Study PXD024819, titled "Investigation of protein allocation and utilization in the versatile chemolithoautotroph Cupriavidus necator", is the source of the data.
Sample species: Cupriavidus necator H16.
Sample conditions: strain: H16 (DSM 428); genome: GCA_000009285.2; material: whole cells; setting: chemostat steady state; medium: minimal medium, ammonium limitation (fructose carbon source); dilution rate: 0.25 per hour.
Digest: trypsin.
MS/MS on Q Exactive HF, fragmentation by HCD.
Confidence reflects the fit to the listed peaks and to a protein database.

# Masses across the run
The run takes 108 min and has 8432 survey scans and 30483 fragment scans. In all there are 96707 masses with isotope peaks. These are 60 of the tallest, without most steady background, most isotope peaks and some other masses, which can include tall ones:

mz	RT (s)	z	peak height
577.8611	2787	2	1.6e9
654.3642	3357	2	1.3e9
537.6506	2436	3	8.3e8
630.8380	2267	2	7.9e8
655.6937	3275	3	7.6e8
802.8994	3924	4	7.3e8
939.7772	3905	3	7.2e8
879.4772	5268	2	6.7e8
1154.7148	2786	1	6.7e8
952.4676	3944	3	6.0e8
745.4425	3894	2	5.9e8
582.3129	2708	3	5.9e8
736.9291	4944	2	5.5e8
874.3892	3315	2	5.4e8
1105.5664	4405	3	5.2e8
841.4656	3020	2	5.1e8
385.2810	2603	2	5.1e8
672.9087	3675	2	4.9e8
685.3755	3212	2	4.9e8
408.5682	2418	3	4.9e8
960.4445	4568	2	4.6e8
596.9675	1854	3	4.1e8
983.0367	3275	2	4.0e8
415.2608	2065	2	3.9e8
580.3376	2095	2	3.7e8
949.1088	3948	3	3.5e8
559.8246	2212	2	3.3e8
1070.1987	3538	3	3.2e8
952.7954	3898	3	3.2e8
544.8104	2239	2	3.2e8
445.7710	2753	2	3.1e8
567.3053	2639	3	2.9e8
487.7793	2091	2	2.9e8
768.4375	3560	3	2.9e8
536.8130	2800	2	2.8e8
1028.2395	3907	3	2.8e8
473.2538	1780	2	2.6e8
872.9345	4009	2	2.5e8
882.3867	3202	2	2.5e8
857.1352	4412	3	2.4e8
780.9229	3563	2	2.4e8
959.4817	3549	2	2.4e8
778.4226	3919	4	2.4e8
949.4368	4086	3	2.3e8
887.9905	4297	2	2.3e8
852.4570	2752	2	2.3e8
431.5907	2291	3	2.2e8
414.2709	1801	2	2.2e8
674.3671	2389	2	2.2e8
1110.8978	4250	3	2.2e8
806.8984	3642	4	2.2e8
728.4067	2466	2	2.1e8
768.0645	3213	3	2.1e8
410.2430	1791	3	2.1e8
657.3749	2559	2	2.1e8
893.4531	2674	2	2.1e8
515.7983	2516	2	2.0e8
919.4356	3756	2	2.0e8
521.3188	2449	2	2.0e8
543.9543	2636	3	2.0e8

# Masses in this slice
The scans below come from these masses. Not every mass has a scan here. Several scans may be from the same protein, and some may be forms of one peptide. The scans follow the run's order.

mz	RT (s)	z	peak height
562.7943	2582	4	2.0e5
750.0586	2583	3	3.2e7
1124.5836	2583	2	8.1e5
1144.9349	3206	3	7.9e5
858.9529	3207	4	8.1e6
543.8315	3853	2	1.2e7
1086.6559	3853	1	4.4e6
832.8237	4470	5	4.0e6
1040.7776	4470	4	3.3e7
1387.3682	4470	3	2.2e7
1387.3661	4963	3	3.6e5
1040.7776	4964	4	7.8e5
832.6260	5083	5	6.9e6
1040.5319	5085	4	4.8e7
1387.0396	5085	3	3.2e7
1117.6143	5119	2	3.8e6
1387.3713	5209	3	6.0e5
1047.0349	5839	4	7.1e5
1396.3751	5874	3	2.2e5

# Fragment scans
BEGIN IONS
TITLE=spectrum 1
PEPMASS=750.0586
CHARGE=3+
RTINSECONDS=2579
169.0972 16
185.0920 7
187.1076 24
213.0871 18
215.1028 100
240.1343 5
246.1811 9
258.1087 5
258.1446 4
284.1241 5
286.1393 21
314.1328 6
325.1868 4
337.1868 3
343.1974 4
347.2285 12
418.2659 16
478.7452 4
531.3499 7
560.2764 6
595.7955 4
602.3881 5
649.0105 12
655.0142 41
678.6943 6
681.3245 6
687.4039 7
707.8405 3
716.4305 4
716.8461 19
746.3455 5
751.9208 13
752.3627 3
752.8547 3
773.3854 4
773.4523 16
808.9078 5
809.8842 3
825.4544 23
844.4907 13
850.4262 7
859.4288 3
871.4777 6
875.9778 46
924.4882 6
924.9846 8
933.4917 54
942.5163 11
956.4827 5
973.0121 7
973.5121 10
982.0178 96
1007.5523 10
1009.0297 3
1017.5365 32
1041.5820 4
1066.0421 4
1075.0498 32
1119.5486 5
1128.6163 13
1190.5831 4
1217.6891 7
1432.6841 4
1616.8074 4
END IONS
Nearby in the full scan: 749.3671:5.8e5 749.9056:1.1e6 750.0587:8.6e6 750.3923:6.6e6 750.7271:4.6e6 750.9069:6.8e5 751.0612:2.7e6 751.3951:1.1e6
Match: VDAPDTFERPIYAGNAIATVK, probability 99%
Protein: Electron transfer flavoprotein subunit alpha (fixB, Q0KDF9)
Assignments: 169.0972 int AP | 185.0920 int PD-CO | 187.1076 a2 | 213.0871 int PD | 215.1028 b2 | 246.1811 y2 | 258.1446 a3 | 284.1241 int DAP | 286.1393 b3 | 314.1328 int PDT | 347.2285 y3 | 418.2659 y4 | 531.3499 y5 | 602.3881 y6 | 655.0142 y18+++ | 678.6943 y19+++ | 687.4039 y13++ | 716.4305 y7 | 746.3455 int PDTFER | 751.9208 y14++ | 773.4523 y8 | 825.4544 y15++ | 844.4907 y9 | 875.9778 y16++ | 924.4882 y17-H2O++ | 924.9846 y17-NH3++ | 933.4917 y17++ | 973.0121 y18-H2O++ | 973.5121 y18-NH3++ | 982.0178 y18++ | 1007.5523 y10 | 1009.0297 y19-NH3++ | 1017.5365 y19++ | 1066.0421 y20-H2O++ | 1075.0498 y20++ | 1217.6891 y12

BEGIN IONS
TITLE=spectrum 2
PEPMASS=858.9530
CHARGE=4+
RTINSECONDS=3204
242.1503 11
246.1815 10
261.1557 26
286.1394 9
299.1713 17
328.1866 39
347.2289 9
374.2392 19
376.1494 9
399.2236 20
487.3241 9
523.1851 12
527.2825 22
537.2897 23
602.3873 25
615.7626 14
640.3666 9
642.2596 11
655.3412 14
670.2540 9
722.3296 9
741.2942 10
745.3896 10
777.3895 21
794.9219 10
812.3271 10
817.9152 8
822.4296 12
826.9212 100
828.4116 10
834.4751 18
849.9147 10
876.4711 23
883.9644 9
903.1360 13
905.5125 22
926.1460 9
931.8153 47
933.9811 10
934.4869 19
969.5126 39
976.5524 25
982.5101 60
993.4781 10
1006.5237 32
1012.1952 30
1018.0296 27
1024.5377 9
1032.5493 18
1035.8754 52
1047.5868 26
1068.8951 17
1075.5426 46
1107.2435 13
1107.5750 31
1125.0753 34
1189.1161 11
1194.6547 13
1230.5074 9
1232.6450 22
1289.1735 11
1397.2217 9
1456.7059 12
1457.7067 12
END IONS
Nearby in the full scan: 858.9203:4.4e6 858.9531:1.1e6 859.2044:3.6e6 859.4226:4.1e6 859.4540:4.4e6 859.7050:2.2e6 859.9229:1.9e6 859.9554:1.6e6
Relative to scan 1, the neutral mass is about 1184.63 Da heavier. The peaks in common include scan 1's y2, y3 and y6.
Match: LDVAQISEISKVDAPDTFERPIYAGN(deam)AIATVK, probability 90%
Protein: Electron transfer flavoprotein subunit alpha (fixB, Q0KDF9)
Assignments: 242.1503 int QI | 246.1815 y2 | 286.1394 int DVA | 299.1713 int VAQ | 328.1866 b3 | 347.2289 y3 | 399.2236 b4 | 527.2825 b5 | 602.3873 y6 | 640.3666 b6 | 655.3412 y18+++ | 876.4711 y16++ | 931.8153 y26+++ | 933.9811 y17++ | 934.4869 y17++ M+1 | 982.5101 y18++ | 1012.1952 y28+++ | 1018.0296 y19++ | 1035.8754 y29+++ | 1068.8951 y30+++ | 1075.5426 y20++ | 1107.2435 y31+++ | 1107.5750 y31+++ M+1 | 1125.0753 y21++ | 1189.1161 y22++ | 1232.6450 y23++ | 1289.1735 y24++ | 1397.2217 y26++

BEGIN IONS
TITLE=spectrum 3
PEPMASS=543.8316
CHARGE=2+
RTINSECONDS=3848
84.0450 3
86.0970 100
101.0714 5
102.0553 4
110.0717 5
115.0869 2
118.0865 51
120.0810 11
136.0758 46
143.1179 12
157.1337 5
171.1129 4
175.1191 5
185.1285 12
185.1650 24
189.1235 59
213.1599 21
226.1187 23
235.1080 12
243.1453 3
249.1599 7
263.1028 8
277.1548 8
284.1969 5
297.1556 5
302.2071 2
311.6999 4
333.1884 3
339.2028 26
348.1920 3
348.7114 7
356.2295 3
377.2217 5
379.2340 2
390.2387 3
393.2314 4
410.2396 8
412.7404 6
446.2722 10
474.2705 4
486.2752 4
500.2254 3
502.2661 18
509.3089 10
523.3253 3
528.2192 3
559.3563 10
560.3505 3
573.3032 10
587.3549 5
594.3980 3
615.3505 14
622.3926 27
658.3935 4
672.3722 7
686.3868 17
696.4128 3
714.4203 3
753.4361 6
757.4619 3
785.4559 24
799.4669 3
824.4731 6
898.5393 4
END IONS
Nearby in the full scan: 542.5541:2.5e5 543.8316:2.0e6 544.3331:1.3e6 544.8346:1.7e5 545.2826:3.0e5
Match: IVAPQLYIAV, probability 99%
Protein: Electron transfer flavoprotein subunit alpha (fixB, Q0KDF9)
Assignments: 84.0450 imm Q-NH3 | 86.0970 imm L/I | 101.0714 imm Q | 118.0865 y1 | 136.0758 imm Y | 157.1337 int IA-CO | 171.1129 y2-H2O | 185.1285 int IA | 185.1650 a2 | 189.1235 y2 | 213.1599 b2 | 226.1187 int PQ | 249.1599 int LY-CO | 277.1548 int LY | 284.1969 b3 | 297.1556 int APQ | 302.2071 y3 | 339.2028 int PQL | 348.1920 int YIA | 390.2387 int LYI | 410.2396 int APQL | 502.2661 int PQLY | 509.3089 b5 | 594.3980 a6 | 615.3505 int PQLYI | 622.3926 b6 | 686.3868 int PQLYIA | 757.4619 a7 | 785.4559 b7 | 898.5393 b8

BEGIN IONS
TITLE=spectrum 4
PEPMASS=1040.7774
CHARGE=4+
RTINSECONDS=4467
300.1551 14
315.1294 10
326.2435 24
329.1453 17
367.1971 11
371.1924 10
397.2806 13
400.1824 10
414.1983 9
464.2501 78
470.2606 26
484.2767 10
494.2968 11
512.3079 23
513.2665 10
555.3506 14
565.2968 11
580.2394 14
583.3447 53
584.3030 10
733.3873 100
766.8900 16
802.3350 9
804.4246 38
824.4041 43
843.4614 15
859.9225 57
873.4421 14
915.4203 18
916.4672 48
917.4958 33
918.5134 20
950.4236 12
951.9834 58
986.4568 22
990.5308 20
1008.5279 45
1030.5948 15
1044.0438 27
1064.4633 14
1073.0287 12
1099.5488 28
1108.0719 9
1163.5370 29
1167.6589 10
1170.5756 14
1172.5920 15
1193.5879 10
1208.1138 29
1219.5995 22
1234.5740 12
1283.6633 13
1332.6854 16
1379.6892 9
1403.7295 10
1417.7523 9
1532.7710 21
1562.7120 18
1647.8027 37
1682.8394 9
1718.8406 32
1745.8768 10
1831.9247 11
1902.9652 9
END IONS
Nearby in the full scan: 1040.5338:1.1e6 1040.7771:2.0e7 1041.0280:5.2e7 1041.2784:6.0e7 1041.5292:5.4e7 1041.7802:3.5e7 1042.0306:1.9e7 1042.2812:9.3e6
Match: VLLADAPYFGDGLAENVAEQALAIAN(deam)DYSHILAPATPYGK, probability 99%
Protein: Electron transfer flavoprotein subunit alpha (fixB, Q0KDF9)
Assignments: 300.1551 int LAD | 315.1294 int AEN | 326.2435 b3 | 329.1453 int AEQ | 367.1971 y3 | 371.1924 int LADA | 397.2806 b4 | 400.1824 int AEQA | 414.1983 int AENV | 464.2501 y4 | 494.2968 b5-H2O | 512.3079 b5 | 555.3506 a6 | 565.2968 y5 | 580.2394 int PYFGD | 583.3447 b6 | 733.3873 y7 | 766.8900 y14++ | 804.4246 y8 | 824.4041 y15++ | 843.4614 b8 | 859.9225 y16++ | 916.4672 y17++ | 951.9834 y18++ | 990.5308 b9 | 1008.5279 y19++ | 1030.5948 y10 | 1044.0438 y20++ | 1108.0719 y21++ | 1167.6589 y11 | 1172.5920 y22++ | 1208.1138 y23++ | 1219.5995 b12 | 1332.6854 b13 | 1403.7295 b14 | 1417.7523 y13 | 1532.7710 b15 | 1647.8027 y15 | 1718.8406 y16 | 1745.8768 b17 | 1831.9247 y17 | 1902.9652 y18

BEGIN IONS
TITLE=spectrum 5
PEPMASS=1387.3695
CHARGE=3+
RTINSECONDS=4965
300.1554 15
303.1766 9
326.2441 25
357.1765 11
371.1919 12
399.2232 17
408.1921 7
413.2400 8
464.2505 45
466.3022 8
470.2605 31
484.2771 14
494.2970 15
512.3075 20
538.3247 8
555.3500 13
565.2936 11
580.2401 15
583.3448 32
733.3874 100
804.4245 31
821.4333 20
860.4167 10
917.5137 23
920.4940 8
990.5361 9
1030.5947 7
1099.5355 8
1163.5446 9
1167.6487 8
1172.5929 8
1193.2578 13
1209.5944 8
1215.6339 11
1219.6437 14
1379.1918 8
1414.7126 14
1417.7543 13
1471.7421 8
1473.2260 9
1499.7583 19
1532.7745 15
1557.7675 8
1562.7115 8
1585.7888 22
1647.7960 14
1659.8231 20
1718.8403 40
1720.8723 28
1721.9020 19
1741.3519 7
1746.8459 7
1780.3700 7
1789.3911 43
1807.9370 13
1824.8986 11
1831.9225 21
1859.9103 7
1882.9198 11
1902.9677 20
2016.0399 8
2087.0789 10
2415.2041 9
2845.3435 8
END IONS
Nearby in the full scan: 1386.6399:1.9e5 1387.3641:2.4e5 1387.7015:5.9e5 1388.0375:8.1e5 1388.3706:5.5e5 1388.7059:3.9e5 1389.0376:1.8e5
Same neutral mass as scan 4, at another charge, but 8 min later. The peaks in common include that scan's y10, y11, y13, y15, y16, y17, y18 and y22++.
Match: VLLADAPYFGDGLAENVAEQALAIAN(deam)DYSHILAPATPYGK, probability 98%
Protein: Electron transfer flavoprotein subunit alpha (fixB, Q0KDF9)
Assignments: 300.1554 int LAD | 326.2441 b3 | 357.1765 int DGLA | 371.1919 int LADA | 408.1921 int PYF | 413.2400 int LLAD | 464.2505 y4 | 494.2970 b5-H2O | 512.3075 b5 | 555.3500 a6 | 565.2936 y5 | 580.2401 int PYFGD | 583.3448 b6 | 733.3874 y7 | 804.4245 y8 | 917.5137 y9 | 990.5361 b9 | 1030.5947 y10 | 1167.6487 y11 | 1172.5929 y22++ | 1379.1918 y26++ | 1414.7126 y27++ | 1417.7543 y13 | 1499.7583 y29++ | 1532.7745 b15 | 1585.7888 y31++ | 1647.7960 y15 | 1718.8403 y16 | 1780.3700 y34-H2O++ | 1789.3911 y34++ | 1824.8986 y35++ | 1831.9225 y17 | 1902.9677 y18 | 2016.0399 y19 | 2087.0789 y20 | 2415.2041 y23

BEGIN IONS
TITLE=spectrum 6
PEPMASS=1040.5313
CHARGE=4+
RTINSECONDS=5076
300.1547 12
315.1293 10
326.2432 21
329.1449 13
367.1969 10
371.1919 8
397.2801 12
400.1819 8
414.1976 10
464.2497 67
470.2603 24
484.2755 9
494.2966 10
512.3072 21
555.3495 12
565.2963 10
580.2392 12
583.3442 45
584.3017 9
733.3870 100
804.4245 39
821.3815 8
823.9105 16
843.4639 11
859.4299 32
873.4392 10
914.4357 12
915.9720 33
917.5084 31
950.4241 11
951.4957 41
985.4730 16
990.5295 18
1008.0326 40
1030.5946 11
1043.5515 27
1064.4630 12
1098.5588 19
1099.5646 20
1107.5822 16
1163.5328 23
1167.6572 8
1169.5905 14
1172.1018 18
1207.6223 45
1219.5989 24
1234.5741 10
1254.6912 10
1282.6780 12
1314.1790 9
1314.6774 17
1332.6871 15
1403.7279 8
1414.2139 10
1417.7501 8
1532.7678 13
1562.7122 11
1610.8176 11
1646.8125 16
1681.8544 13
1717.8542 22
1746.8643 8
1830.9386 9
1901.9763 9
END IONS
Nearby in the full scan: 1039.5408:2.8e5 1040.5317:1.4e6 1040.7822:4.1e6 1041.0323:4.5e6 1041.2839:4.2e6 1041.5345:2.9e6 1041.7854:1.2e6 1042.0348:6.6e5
Compared with scan 4, the neutral mass is about 0.98 Da lighter. Shared peaks include that scan's y3, y4, y5, y7, y8, y10, y11 and y13. Shifted by that mass, divided by the ion's charge: that scan's y15++ to 823.9105, y16 to 1717.8542, y16++ to 859.4299, y17 to 1830.9386, y17++ to 915.9720.
Match: VLLADAPYFGDGLAENVAEQALAIANDYSHILAPATPYGK, probability 99%
Protein: Electron transfer flavoprotein subunit alpha (fixB, Q0KDF9)
Assignments: 300.1547 int LAD | 315.1293 int AEN | 326.2432 b3 | 329.1449 int AEQ | 367.1969 y3 | 371.1919 int LADA | 397.2801 b4 | 400.1819 int AEQA | 414.1976 int AENV | 464.2497 y4 | 494.2966 b5-H2O | 512.3072 b5 | 555.3495 a6 | 565.2963 y5 | 580.2392 int PYFGD | 583.3442 b6 | 733.3870 y7 | 804.4245 y8 | 823.9105 y15++ | 843.4639 b8 | 859.4299 y16++ | 915.9720 y17++ | 917.5084 y9 | 951.4957 y18++ | 990.5295 b9 | 1008.0326 y19++ | 1030.5946 y10 | 1043.5515 y20++ | 1107.5822 y21++ | 1167.6572 y11 | 1172.1018 y22++ | 1207.6223 y23++ | 1219.5989 b12 | 1254.6912 y12 | 1314.1790 y25++ | 1314.6774 b13-H2O | 1332.6871 b13 | 1403.7279 b14 | 1414.2139 y27++ | 1417.7501 y13 | 1532.7678 b15 | 1646.8125 b16 | 1717.8542 y16 | 1830.9386 y17 | 1901.9763 y18

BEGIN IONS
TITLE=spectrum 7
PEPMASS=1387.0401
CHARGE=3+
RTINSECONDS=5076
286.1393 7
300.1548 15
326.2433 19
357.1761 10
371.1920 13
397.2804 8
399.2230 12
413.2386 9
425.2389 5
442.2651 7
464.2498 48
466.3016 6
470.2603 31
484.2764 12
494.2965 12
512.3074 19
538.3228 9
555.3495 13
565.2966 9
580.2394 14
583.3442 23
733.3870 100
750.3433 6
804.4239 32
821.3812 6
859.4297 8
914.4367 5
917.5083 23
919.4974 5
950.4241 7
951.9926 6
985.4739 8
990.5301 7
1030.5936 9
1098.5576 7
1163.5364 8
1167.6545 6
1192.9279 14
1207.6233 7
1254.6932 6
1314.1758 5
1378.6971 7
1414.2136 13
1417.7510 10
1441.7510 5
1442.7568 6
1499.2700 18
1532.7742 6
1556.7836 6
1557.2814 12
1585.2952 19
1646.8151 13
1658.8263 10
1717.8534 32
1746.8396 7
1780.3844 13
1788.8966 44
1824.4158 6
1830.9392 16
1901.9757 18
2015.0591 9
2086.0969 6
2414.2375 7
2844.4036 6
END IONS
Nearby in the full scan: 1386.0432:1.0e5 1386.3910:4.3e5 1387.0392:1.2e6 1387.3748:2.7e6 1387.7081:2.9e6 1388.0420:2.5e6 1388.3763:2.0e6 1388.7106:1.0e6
Same neutral mass as scan 6, at another charge and at about the same time. Recurring here: scan 6's y13, y16, y16++, y17, y18, y23++, y25++ and y27++.
Match: VLLADAPYFGDGLAENVAEQALAIANDYSHILAPATPYGK, probability 99%
Protein: Electron transfer flavoprotein subunit alpha (fixB, Q0KDF9)
Assignments: 286.1393 int DGL | 300.1548 int LAD | 326.2433 b3 | 357.1761 int DGLA | 371.1920 int LADA | 397.2804 b4 | 413.2386 int LLAD | 464.2498 y4 | 494.2965 b5-H2O | 512.3074 b5 | 555.3495 a6 | 565.2966 y5 | 580.2394 int PYFGD | 583.3442 b6 | 733.3870 y7 | 804.4239 y8 | 859.4297 y16++ | 917.5083 y9 | 990.5301 b9 | 1030.5936 y10 | 1167.6545 y11 | 1207.6233 y23++ | 1254.6932 y12 | 1314.1758 y25++ | 1378.6971 y26++ | 1414.2136 y27++ | 1417.7510 y13 | 1499.2700 y29++ | 1532.7742 b15 | 1556.7836 y30++ | 1557.2814 y30++ M+1 | 1585.2952 y31++ | 1646.8151 b16 | 1658.8263 y32++ | 1717.8534 y16 | 1780.3844 y34-NH3++ | 1788.8966 y34++ | 1824.4158 y35++ | 1830.9392 y17 | 1901.9757 y18 | 2015.0591 y19 | 2086.0969 y20 | 2414.2375 y23

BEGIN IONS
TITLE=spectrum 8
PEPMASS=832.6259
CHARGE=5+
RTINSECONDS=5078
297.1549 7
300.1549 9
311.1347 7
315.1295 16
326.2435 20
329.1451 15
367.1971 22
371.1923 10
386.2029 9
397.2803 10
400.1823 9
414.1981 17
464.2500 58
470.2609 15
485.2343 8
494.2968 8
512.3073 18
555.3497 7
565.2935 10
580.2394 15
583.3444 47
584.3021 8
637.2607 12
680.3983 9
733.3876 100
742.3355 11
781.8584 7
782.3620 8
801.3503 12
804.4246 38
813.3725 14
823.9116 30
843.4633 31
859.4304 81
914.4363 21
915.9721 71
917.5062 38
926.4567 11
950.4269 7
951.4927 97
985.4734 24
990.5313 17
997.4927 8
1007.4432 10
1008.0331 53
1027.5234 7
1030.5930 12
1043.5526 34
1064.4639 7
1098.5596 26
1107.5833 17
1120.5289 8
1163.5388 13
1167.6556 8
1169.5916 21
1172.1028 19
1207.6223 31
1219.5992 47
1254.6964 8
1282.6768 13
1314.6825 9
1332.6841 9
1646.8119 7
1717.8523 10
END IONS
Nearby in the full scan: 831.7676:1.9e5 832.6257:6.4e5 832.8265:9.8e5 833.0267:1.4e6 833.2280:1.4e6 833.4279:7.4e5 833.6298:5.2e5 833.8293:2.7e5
The same neutral mass as scan 6, at another charge and at about the same time. Shared peaks include that scan's y16++, y17++, y18++, y19++, y20++, y21++, y22++ and y23++.
Match: VLLADAPYFGDGLAENVAEQALAIANDYSHILAPATPYGK, probability 99%
Protein: Electron transfer flavoprotein subunit alpha (fixB, Q0KDF9)
Assignments: 300.1549 int LAD | 311.1347 int AEQ-H2O | 315.1295 int AEN | 326.2435 b3 | 329.1451 int AEQ | 367.1971 y3 | 371.1923 int LADA | 397.2803 b4 | 400.1823 int AEQA | 414.1981 int AENV | 464.2500 y4 | 494.2968 b5-H2O | 512.3073 b5 | 555.3497 a6 | 565.2935 y5 | 580.2394 int PYFGD | 583.3444 b6 | 637.2607 int PYFGDG | 680.3983 b7 | 733.3876 y7 | 804.4246 y8 | 823.9116 y15++ | 843.4633 b8 | 859.4304 y16++ | 915.9721 y17++ | 917.5062 y9 | 951.4927 y18++ | 990.5313 b9 | 1008.0331 y19++ | 1030.5930 y10 | 1043.5526 y20++ | 1107.5833 y21++ | 1167.6556 y11 | 1172.1028 y22++ | 1207.6223 y23++ | 1219.5992 b12 | 1314.6825 b13-H2O | 1332.6841 b13 | 1646.8119 b16 | 1717.8523 y16

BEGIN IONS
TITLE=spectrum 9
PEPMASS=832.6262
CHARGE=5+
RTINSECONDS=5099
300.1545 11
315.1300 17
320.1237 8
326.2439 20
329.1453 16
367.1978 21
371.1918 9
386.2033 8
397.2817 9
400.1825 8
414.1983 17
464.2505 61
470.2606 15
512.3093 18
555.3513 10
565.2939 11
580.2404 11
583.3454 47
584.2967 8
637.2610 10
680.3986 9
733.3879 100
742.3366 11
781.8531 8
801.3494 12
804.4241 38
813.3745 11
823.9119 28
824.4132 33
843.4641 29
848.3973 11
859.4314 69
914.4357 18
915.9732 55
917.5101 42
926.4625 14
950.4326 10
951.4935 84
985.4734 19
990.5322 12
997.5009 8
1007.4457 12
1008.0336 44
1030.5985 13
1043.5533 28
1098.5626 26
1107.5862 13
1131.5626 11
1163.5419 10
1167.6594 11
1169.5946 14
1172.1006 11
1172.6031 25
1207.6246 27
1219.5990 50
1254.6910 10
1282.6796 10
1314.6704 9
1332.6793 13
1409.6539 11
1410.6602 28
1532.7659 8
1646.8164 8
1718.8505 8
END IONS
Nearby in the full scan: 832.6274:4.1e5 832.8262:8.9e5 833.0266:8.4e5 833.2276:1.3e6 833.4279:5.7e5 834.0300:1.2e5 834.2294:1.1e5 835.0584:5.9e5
Same neutral mass as scan 6, at another charge and at about the same time. Shared peaks include scan 6's y16++, y17++, y18++, y19++, y20++, y21++, y22++ and y23++.
Match: VLLADAPYFGDGLAENVAEQALAIANDYSHILAPATPYGK, probability 99%
Protein: Electron transfer flavoprotein subunit alpha (fixB, Q0KDF9)
Assignments: 300.1545 int LAD | 315.1300 int AEN | 320.1237 int FGD | 326.2439 b3 | 329.1453 int AEQ | 367.1978 y3 | 371.1918 int LADA | 397.2817 b4 | 400.1825 int AEQA | 414.1983 int AENV | 464.2505 y4 | 512.3093 b5 | 555.3513 a6 | 565.2939 y5 | 580.2404 int PYFGD | 583.3454 b6 | 637.2610 int PYFGDG | 680.3986 b7 | 733.3879 y7 | 804.4241 y8 | 823.9119 y15++ | 824.4132 y15++ M+1 | 843.4641 b8 | 859.4314 y16++ | 915.9732 y17++ | 917.5101 y9 | 951.4935 y18++ | 990.5322 b9 | 1008.0336 y19++ | 1030.5985 y10 | 1043.5533 y20++ | 1107.5862 y21++ | 1167.6594 y11 | 1172.1006 y22++ | 1172.6031 y22++ M+1 | 1207.6246 y23++ | 1219.5990 b12 | 1254.6910 y12 | 1314.6704 b13-H2O | 1332.6793 b13 | 1532.7659 b15 | 1646.8164 b16

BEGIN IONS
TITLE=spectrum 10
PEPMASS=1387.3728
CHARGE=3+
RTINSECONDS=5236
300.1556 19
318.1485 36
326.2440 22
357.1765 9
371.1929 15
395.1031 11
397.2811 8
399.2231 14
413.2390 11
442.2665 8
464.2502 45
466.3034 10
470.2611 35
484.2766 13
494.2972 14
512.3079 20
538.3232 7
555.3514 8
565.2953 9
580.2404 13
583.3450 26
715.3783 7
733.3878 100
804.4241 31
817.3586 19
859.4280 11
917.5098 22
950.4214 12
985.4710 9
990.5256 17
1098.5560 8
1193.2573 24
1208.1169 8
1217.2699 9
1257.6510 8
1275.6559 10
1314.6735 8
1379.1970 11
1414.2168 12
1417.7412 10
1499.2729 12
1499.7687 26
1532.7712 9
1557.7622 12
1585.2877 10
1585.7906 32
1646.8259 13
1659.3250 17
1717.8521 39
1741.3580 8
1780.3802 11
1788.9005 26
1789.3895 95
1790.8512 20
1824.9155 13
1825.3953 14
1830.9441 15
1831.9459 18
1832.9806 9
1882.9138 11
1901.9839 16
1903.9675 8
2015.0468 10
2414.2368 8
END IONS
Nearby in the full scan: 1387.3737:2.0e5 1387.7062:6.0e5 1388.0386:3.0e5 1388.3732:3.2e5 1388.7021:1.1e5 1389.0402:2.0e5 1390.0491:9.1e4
Match: VLLADAPYFGDGLAEN(deam)VAEQALAIANDYSHILAPATPYGK, probability 30%; VLLADAPYFGDGLAENVAEQALAIANDYSHILAPATPYGK at M+1, probability 25%; VLLADAPYFGDGLAENVAEQ(deam)ALAIANDYSHILAPATPYGK, probability 15%
Protein: Electron transfer flavoprotein subunit alpha (fixB, Q0KDF9), if the peptide is right
Assignments (best match): 300.1556 int LAD | 326.2440 b3 | 357.1765 int DGLA | 371.1929 int LADA | 397.2811 b4 | 413.2390 int LLAD | 464.2502 y4 | 494.2972 b5-H2O | 512.3079 b5 | 555.3514 a6 | 565.2953 y5 | 580.2404 int PYFGD | 583.3450 b6 | 715.3783 y7-H2O | 733.3878 y7 | 804.4241 y8 | 859.4280 y16++ | 917.5098 y9 | 990.5256 b9 | 1314.6735 y25++ | 1379.1970 y26++ | 1417.7412 y13 | 1499.7687 y29++ | 1532.7712 b15 | 1585.7906 y31++ | 1646.8259 y15 | 1659.3250 y32++ | 1717.8521 y16 | 1780.3802 y34-H2O++ | 1789.3895 y34++ | 1824.9155 y35++ | 1830.9441 y17 | 1831.9459 y17 M+1 | 1901.9839 y18 | 2015.0468 y19 | 2414.2368 y23

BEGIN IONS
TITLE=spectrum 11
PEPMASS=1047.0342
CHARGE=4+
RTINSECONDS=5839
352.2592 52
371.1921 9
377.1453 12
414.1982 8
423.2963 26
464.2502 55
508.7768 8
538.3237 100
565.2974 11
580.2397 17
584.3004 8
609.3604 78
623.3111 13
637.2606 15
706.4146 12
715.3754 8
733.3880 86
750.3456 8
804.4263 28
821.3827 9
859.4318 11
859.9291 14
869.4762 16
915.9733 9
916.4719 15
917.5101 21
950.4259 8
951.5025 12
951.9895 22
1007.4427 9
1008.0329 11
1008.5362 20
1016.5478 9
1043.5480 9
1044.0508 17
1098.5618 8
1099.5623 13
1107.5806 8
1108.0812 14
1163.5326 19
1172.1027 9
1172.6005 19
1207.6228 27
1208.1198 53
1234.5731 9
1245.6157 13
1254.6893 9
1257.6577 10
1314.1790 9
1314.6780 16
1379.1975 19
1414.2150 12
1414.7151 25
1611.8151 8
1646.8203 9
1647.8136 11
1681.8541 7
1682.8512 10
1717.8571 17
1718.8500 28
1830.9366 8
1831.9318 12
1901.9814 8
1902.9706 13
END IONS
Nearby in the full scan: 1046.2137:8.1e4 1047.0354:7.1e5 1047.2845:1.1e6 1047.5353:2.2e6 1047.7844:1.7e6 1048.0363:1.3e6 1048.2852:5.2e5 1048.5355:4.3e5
Compared with scan 7, this peptide measures about 26.01 Da heavier. Recurring here: that scan's y12, y16, y16++, y17, y18, y23++, y25++ and y27++. Moved by the same mass: that scan's b3 to 352.2592, b4 to 423.2963, b5 to 538.3237, b6 to 609.3604, b9 to 1016.5478.
Match: (+26)-VLLADAPYFGDGLAENVAEQALAIANDYSHILAPATPYGK, probability 90%
Protein: Electron transfer flavoprotein subunit alpha (fixB, Q0KDF9)
Assignments: 352.2592 b3 | 371.1921 int LADA | 377.1453 int FGDG | 414.1982 int AENV | 423.2963 b4 | 464.2502 y4 | 538.3237 b5 | 565.2974 y5 | 580.2397 int PYFGD | 609.3604 b6 | 637.2606 int PYFGDG | 706.4146 b7 | 715.3754 y7-H2O | 733.3880 y7 | 804.4263 y8 | 859.4318 y16++ | 859.9291 y16++ M+1 | 869.4762 b8 | 915.9733 y17++ | 916.4719 y17++ M+1 | 917.5101 y9 | 1008.0329 y19++ | 1008.5362 y19++ M+1 | 1016.5478 b9 | 1043.5480 y20++ | 1044.0508 y20++ M+1 | 1107.5806 y21++ | 1108.0812 y21++ M+1 | 1172.1027 y22++ | 1172.6005 y22++ M+1 | 1207.6228 y23++ | 1208.1198 y23++ M+1 | 1245.6157 b12 | 1254.6893 y12 | 1314.1790 y25++ | 1314.6780 y25++ M+1 | 1414.2150 y27++ | 1414.7151 y27++ M+1 | 1646.8203 y15 | 1647.8136 y15 M+1 | 1682.8512 b32-NH3++ | 1717.8571 y16 | 1718.8500 y16 M+1 | 1830.9366 y17 | 1831.9318 y17 M+1 | 1901.9814 y18 | 1902.9706 y18 M+1

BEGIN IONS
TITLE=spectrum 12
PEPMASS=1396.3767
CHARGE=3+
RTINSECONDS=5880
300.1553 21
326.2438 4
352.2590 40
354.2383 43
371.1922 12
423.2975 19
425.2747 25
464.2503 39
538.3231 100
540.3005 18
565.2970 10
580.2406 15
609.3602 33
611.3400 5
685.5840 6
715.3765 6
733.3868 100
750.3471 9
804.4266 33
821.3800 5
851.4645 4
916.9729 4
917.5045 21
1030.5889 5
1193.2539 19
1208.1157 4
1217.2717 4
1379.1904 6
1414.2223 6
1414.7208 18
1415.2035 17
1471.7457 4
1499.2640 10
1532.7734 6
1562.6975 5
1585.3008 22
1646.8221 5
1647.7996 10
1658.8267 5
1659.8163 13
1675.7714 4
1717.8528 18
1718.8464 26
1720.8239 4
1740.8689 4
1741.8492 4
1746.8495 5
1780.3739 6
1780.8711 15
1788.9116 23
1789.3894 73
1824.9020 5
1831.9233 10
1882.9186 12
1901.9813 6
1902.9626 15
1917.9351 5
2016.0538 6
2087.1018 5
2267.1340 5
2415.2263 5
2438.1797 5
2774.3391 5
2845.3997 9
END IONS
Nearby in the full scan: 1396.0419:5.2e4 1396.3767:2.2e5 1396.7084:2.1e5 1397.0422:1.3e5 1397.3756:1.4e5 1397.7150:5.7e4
Match: (fo)-VLLADAPYFGDGLAENVAEQALAIANDYSHILAPATPYGK, probability 35%
Protein: Electron transfer flavoprotein subunit alpha (fixB, Q0KDF9), if the peptide is right
Assignments: 300.1553 int LAD | 326.2438 a3 | 354.2383 b3 | 371.1922 int LADA | 425.2747 b4 | 464.2503 y4 | 540.3005 b5 | 565.2970 y5 | 580.2406 int PYFGD | 611.3400 b6 | 715.3765 y7-H2O | 733.3868 y7 | 804.4266 y8 | 917.5045 y9 | 1030.5889 y10 | 1414.2223 y27++ | 1414.7208 y27++ M+1 | 1499.2640 y29++ | 1532.7734 y14 | 1585.3008 y31++ | 1646.8221 y15 | 1658.8267 y32++ | 1717.8528 y16 | 1718.8464 b33-H2O++ | 1780.3739 y34-NH3++ | 1780.8711 y34-NH3++ M+1 | 1788.9116 y34++ | 1901.9813 y18

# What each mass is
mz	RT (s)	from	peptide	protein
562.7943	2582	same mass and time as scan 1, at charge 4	VDAPDTFERPIYAGNAIATVK	fixB
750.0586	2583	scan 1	VDAPDTFERPIYAGNAIATVK	fixB
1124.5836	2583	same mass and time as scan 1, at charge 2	VDAPDTFERPIYAGNAIATVK	fixB
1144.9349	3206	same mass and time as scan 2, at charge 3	LDVAQISEISKVDAPDTFERPIYAGN(deam)AIATVK	fixB
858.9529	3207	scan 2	LDVAQISEISKVDAPDTFERPIYAGN(deam)AIATVK	fixB
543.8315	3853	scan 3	IVAPQLYIAV	fixB
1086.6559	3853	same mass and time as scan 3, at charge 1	IVAPQLYIAV	fixB
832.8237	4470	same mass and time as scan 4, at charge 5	VLLADAPYFGDGLAENVAEQALAIAN(deam)DYSHILAPATPYGK	fixB
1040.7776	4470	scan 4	VLLADAPYFGDGLAENVAEQALAIAN(deam)DYSHILAPATPYGK	fixB
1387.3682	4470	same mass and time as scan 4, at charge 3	VLLADAPYFGDGLAENVAEQALAIAN(deam)DYSHILAPATPYGK	fixB
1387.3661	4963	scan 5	VLLADAPYFGDGLAENVAEQALAIAN(deam)DYSHILAPATPYGK	fixB
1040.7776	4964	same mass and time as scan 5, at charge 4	VLLADAPYFGDGLAENVAEQALAIAN(deam)DYSHILAPATPYGK	fixB
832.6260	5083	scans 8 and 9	VLLADAPYFGDGLAENVAEQALAIANDYSHILAPATPYGK	fixB
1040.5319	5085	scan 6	VLLADAPYFGDGLAENVAEQALAIANDYSHILAPATPYGK	fixB
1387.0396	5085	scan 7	VLLADAPYFGDGLAENVAEQALAIANDYSHILAPATPYGK	fixB
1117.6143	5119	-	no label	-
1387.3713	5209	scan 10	VLLADAPYFGDGLAEN(deam)VAEQALAIANDYSHILAPATPYGK (only a guess)	fixB, if the peptide is right
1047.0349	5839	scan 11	(+26)-VLLADAPYFGDGLAENVAEQALAIANDYSHILAPATPYGK	fixB
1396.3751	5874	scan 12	(fo)-VLLADAPYFGDGLAENVAEQALAIANDYSHILAPATPYGK (only a guess)	fixB, if the peptide is right

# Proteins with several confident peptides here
- Scans 1, 2, 3, 4, 5, 6, 7, 8, 9 and 11: 4 peptides of Electron transfer flavoprotein subunit alpha (fixB, Q0KDF9). These scans cover residues 57-96, 106-137 and 249-258 of its 311 residues. Scans 10 and 12 may belong here too.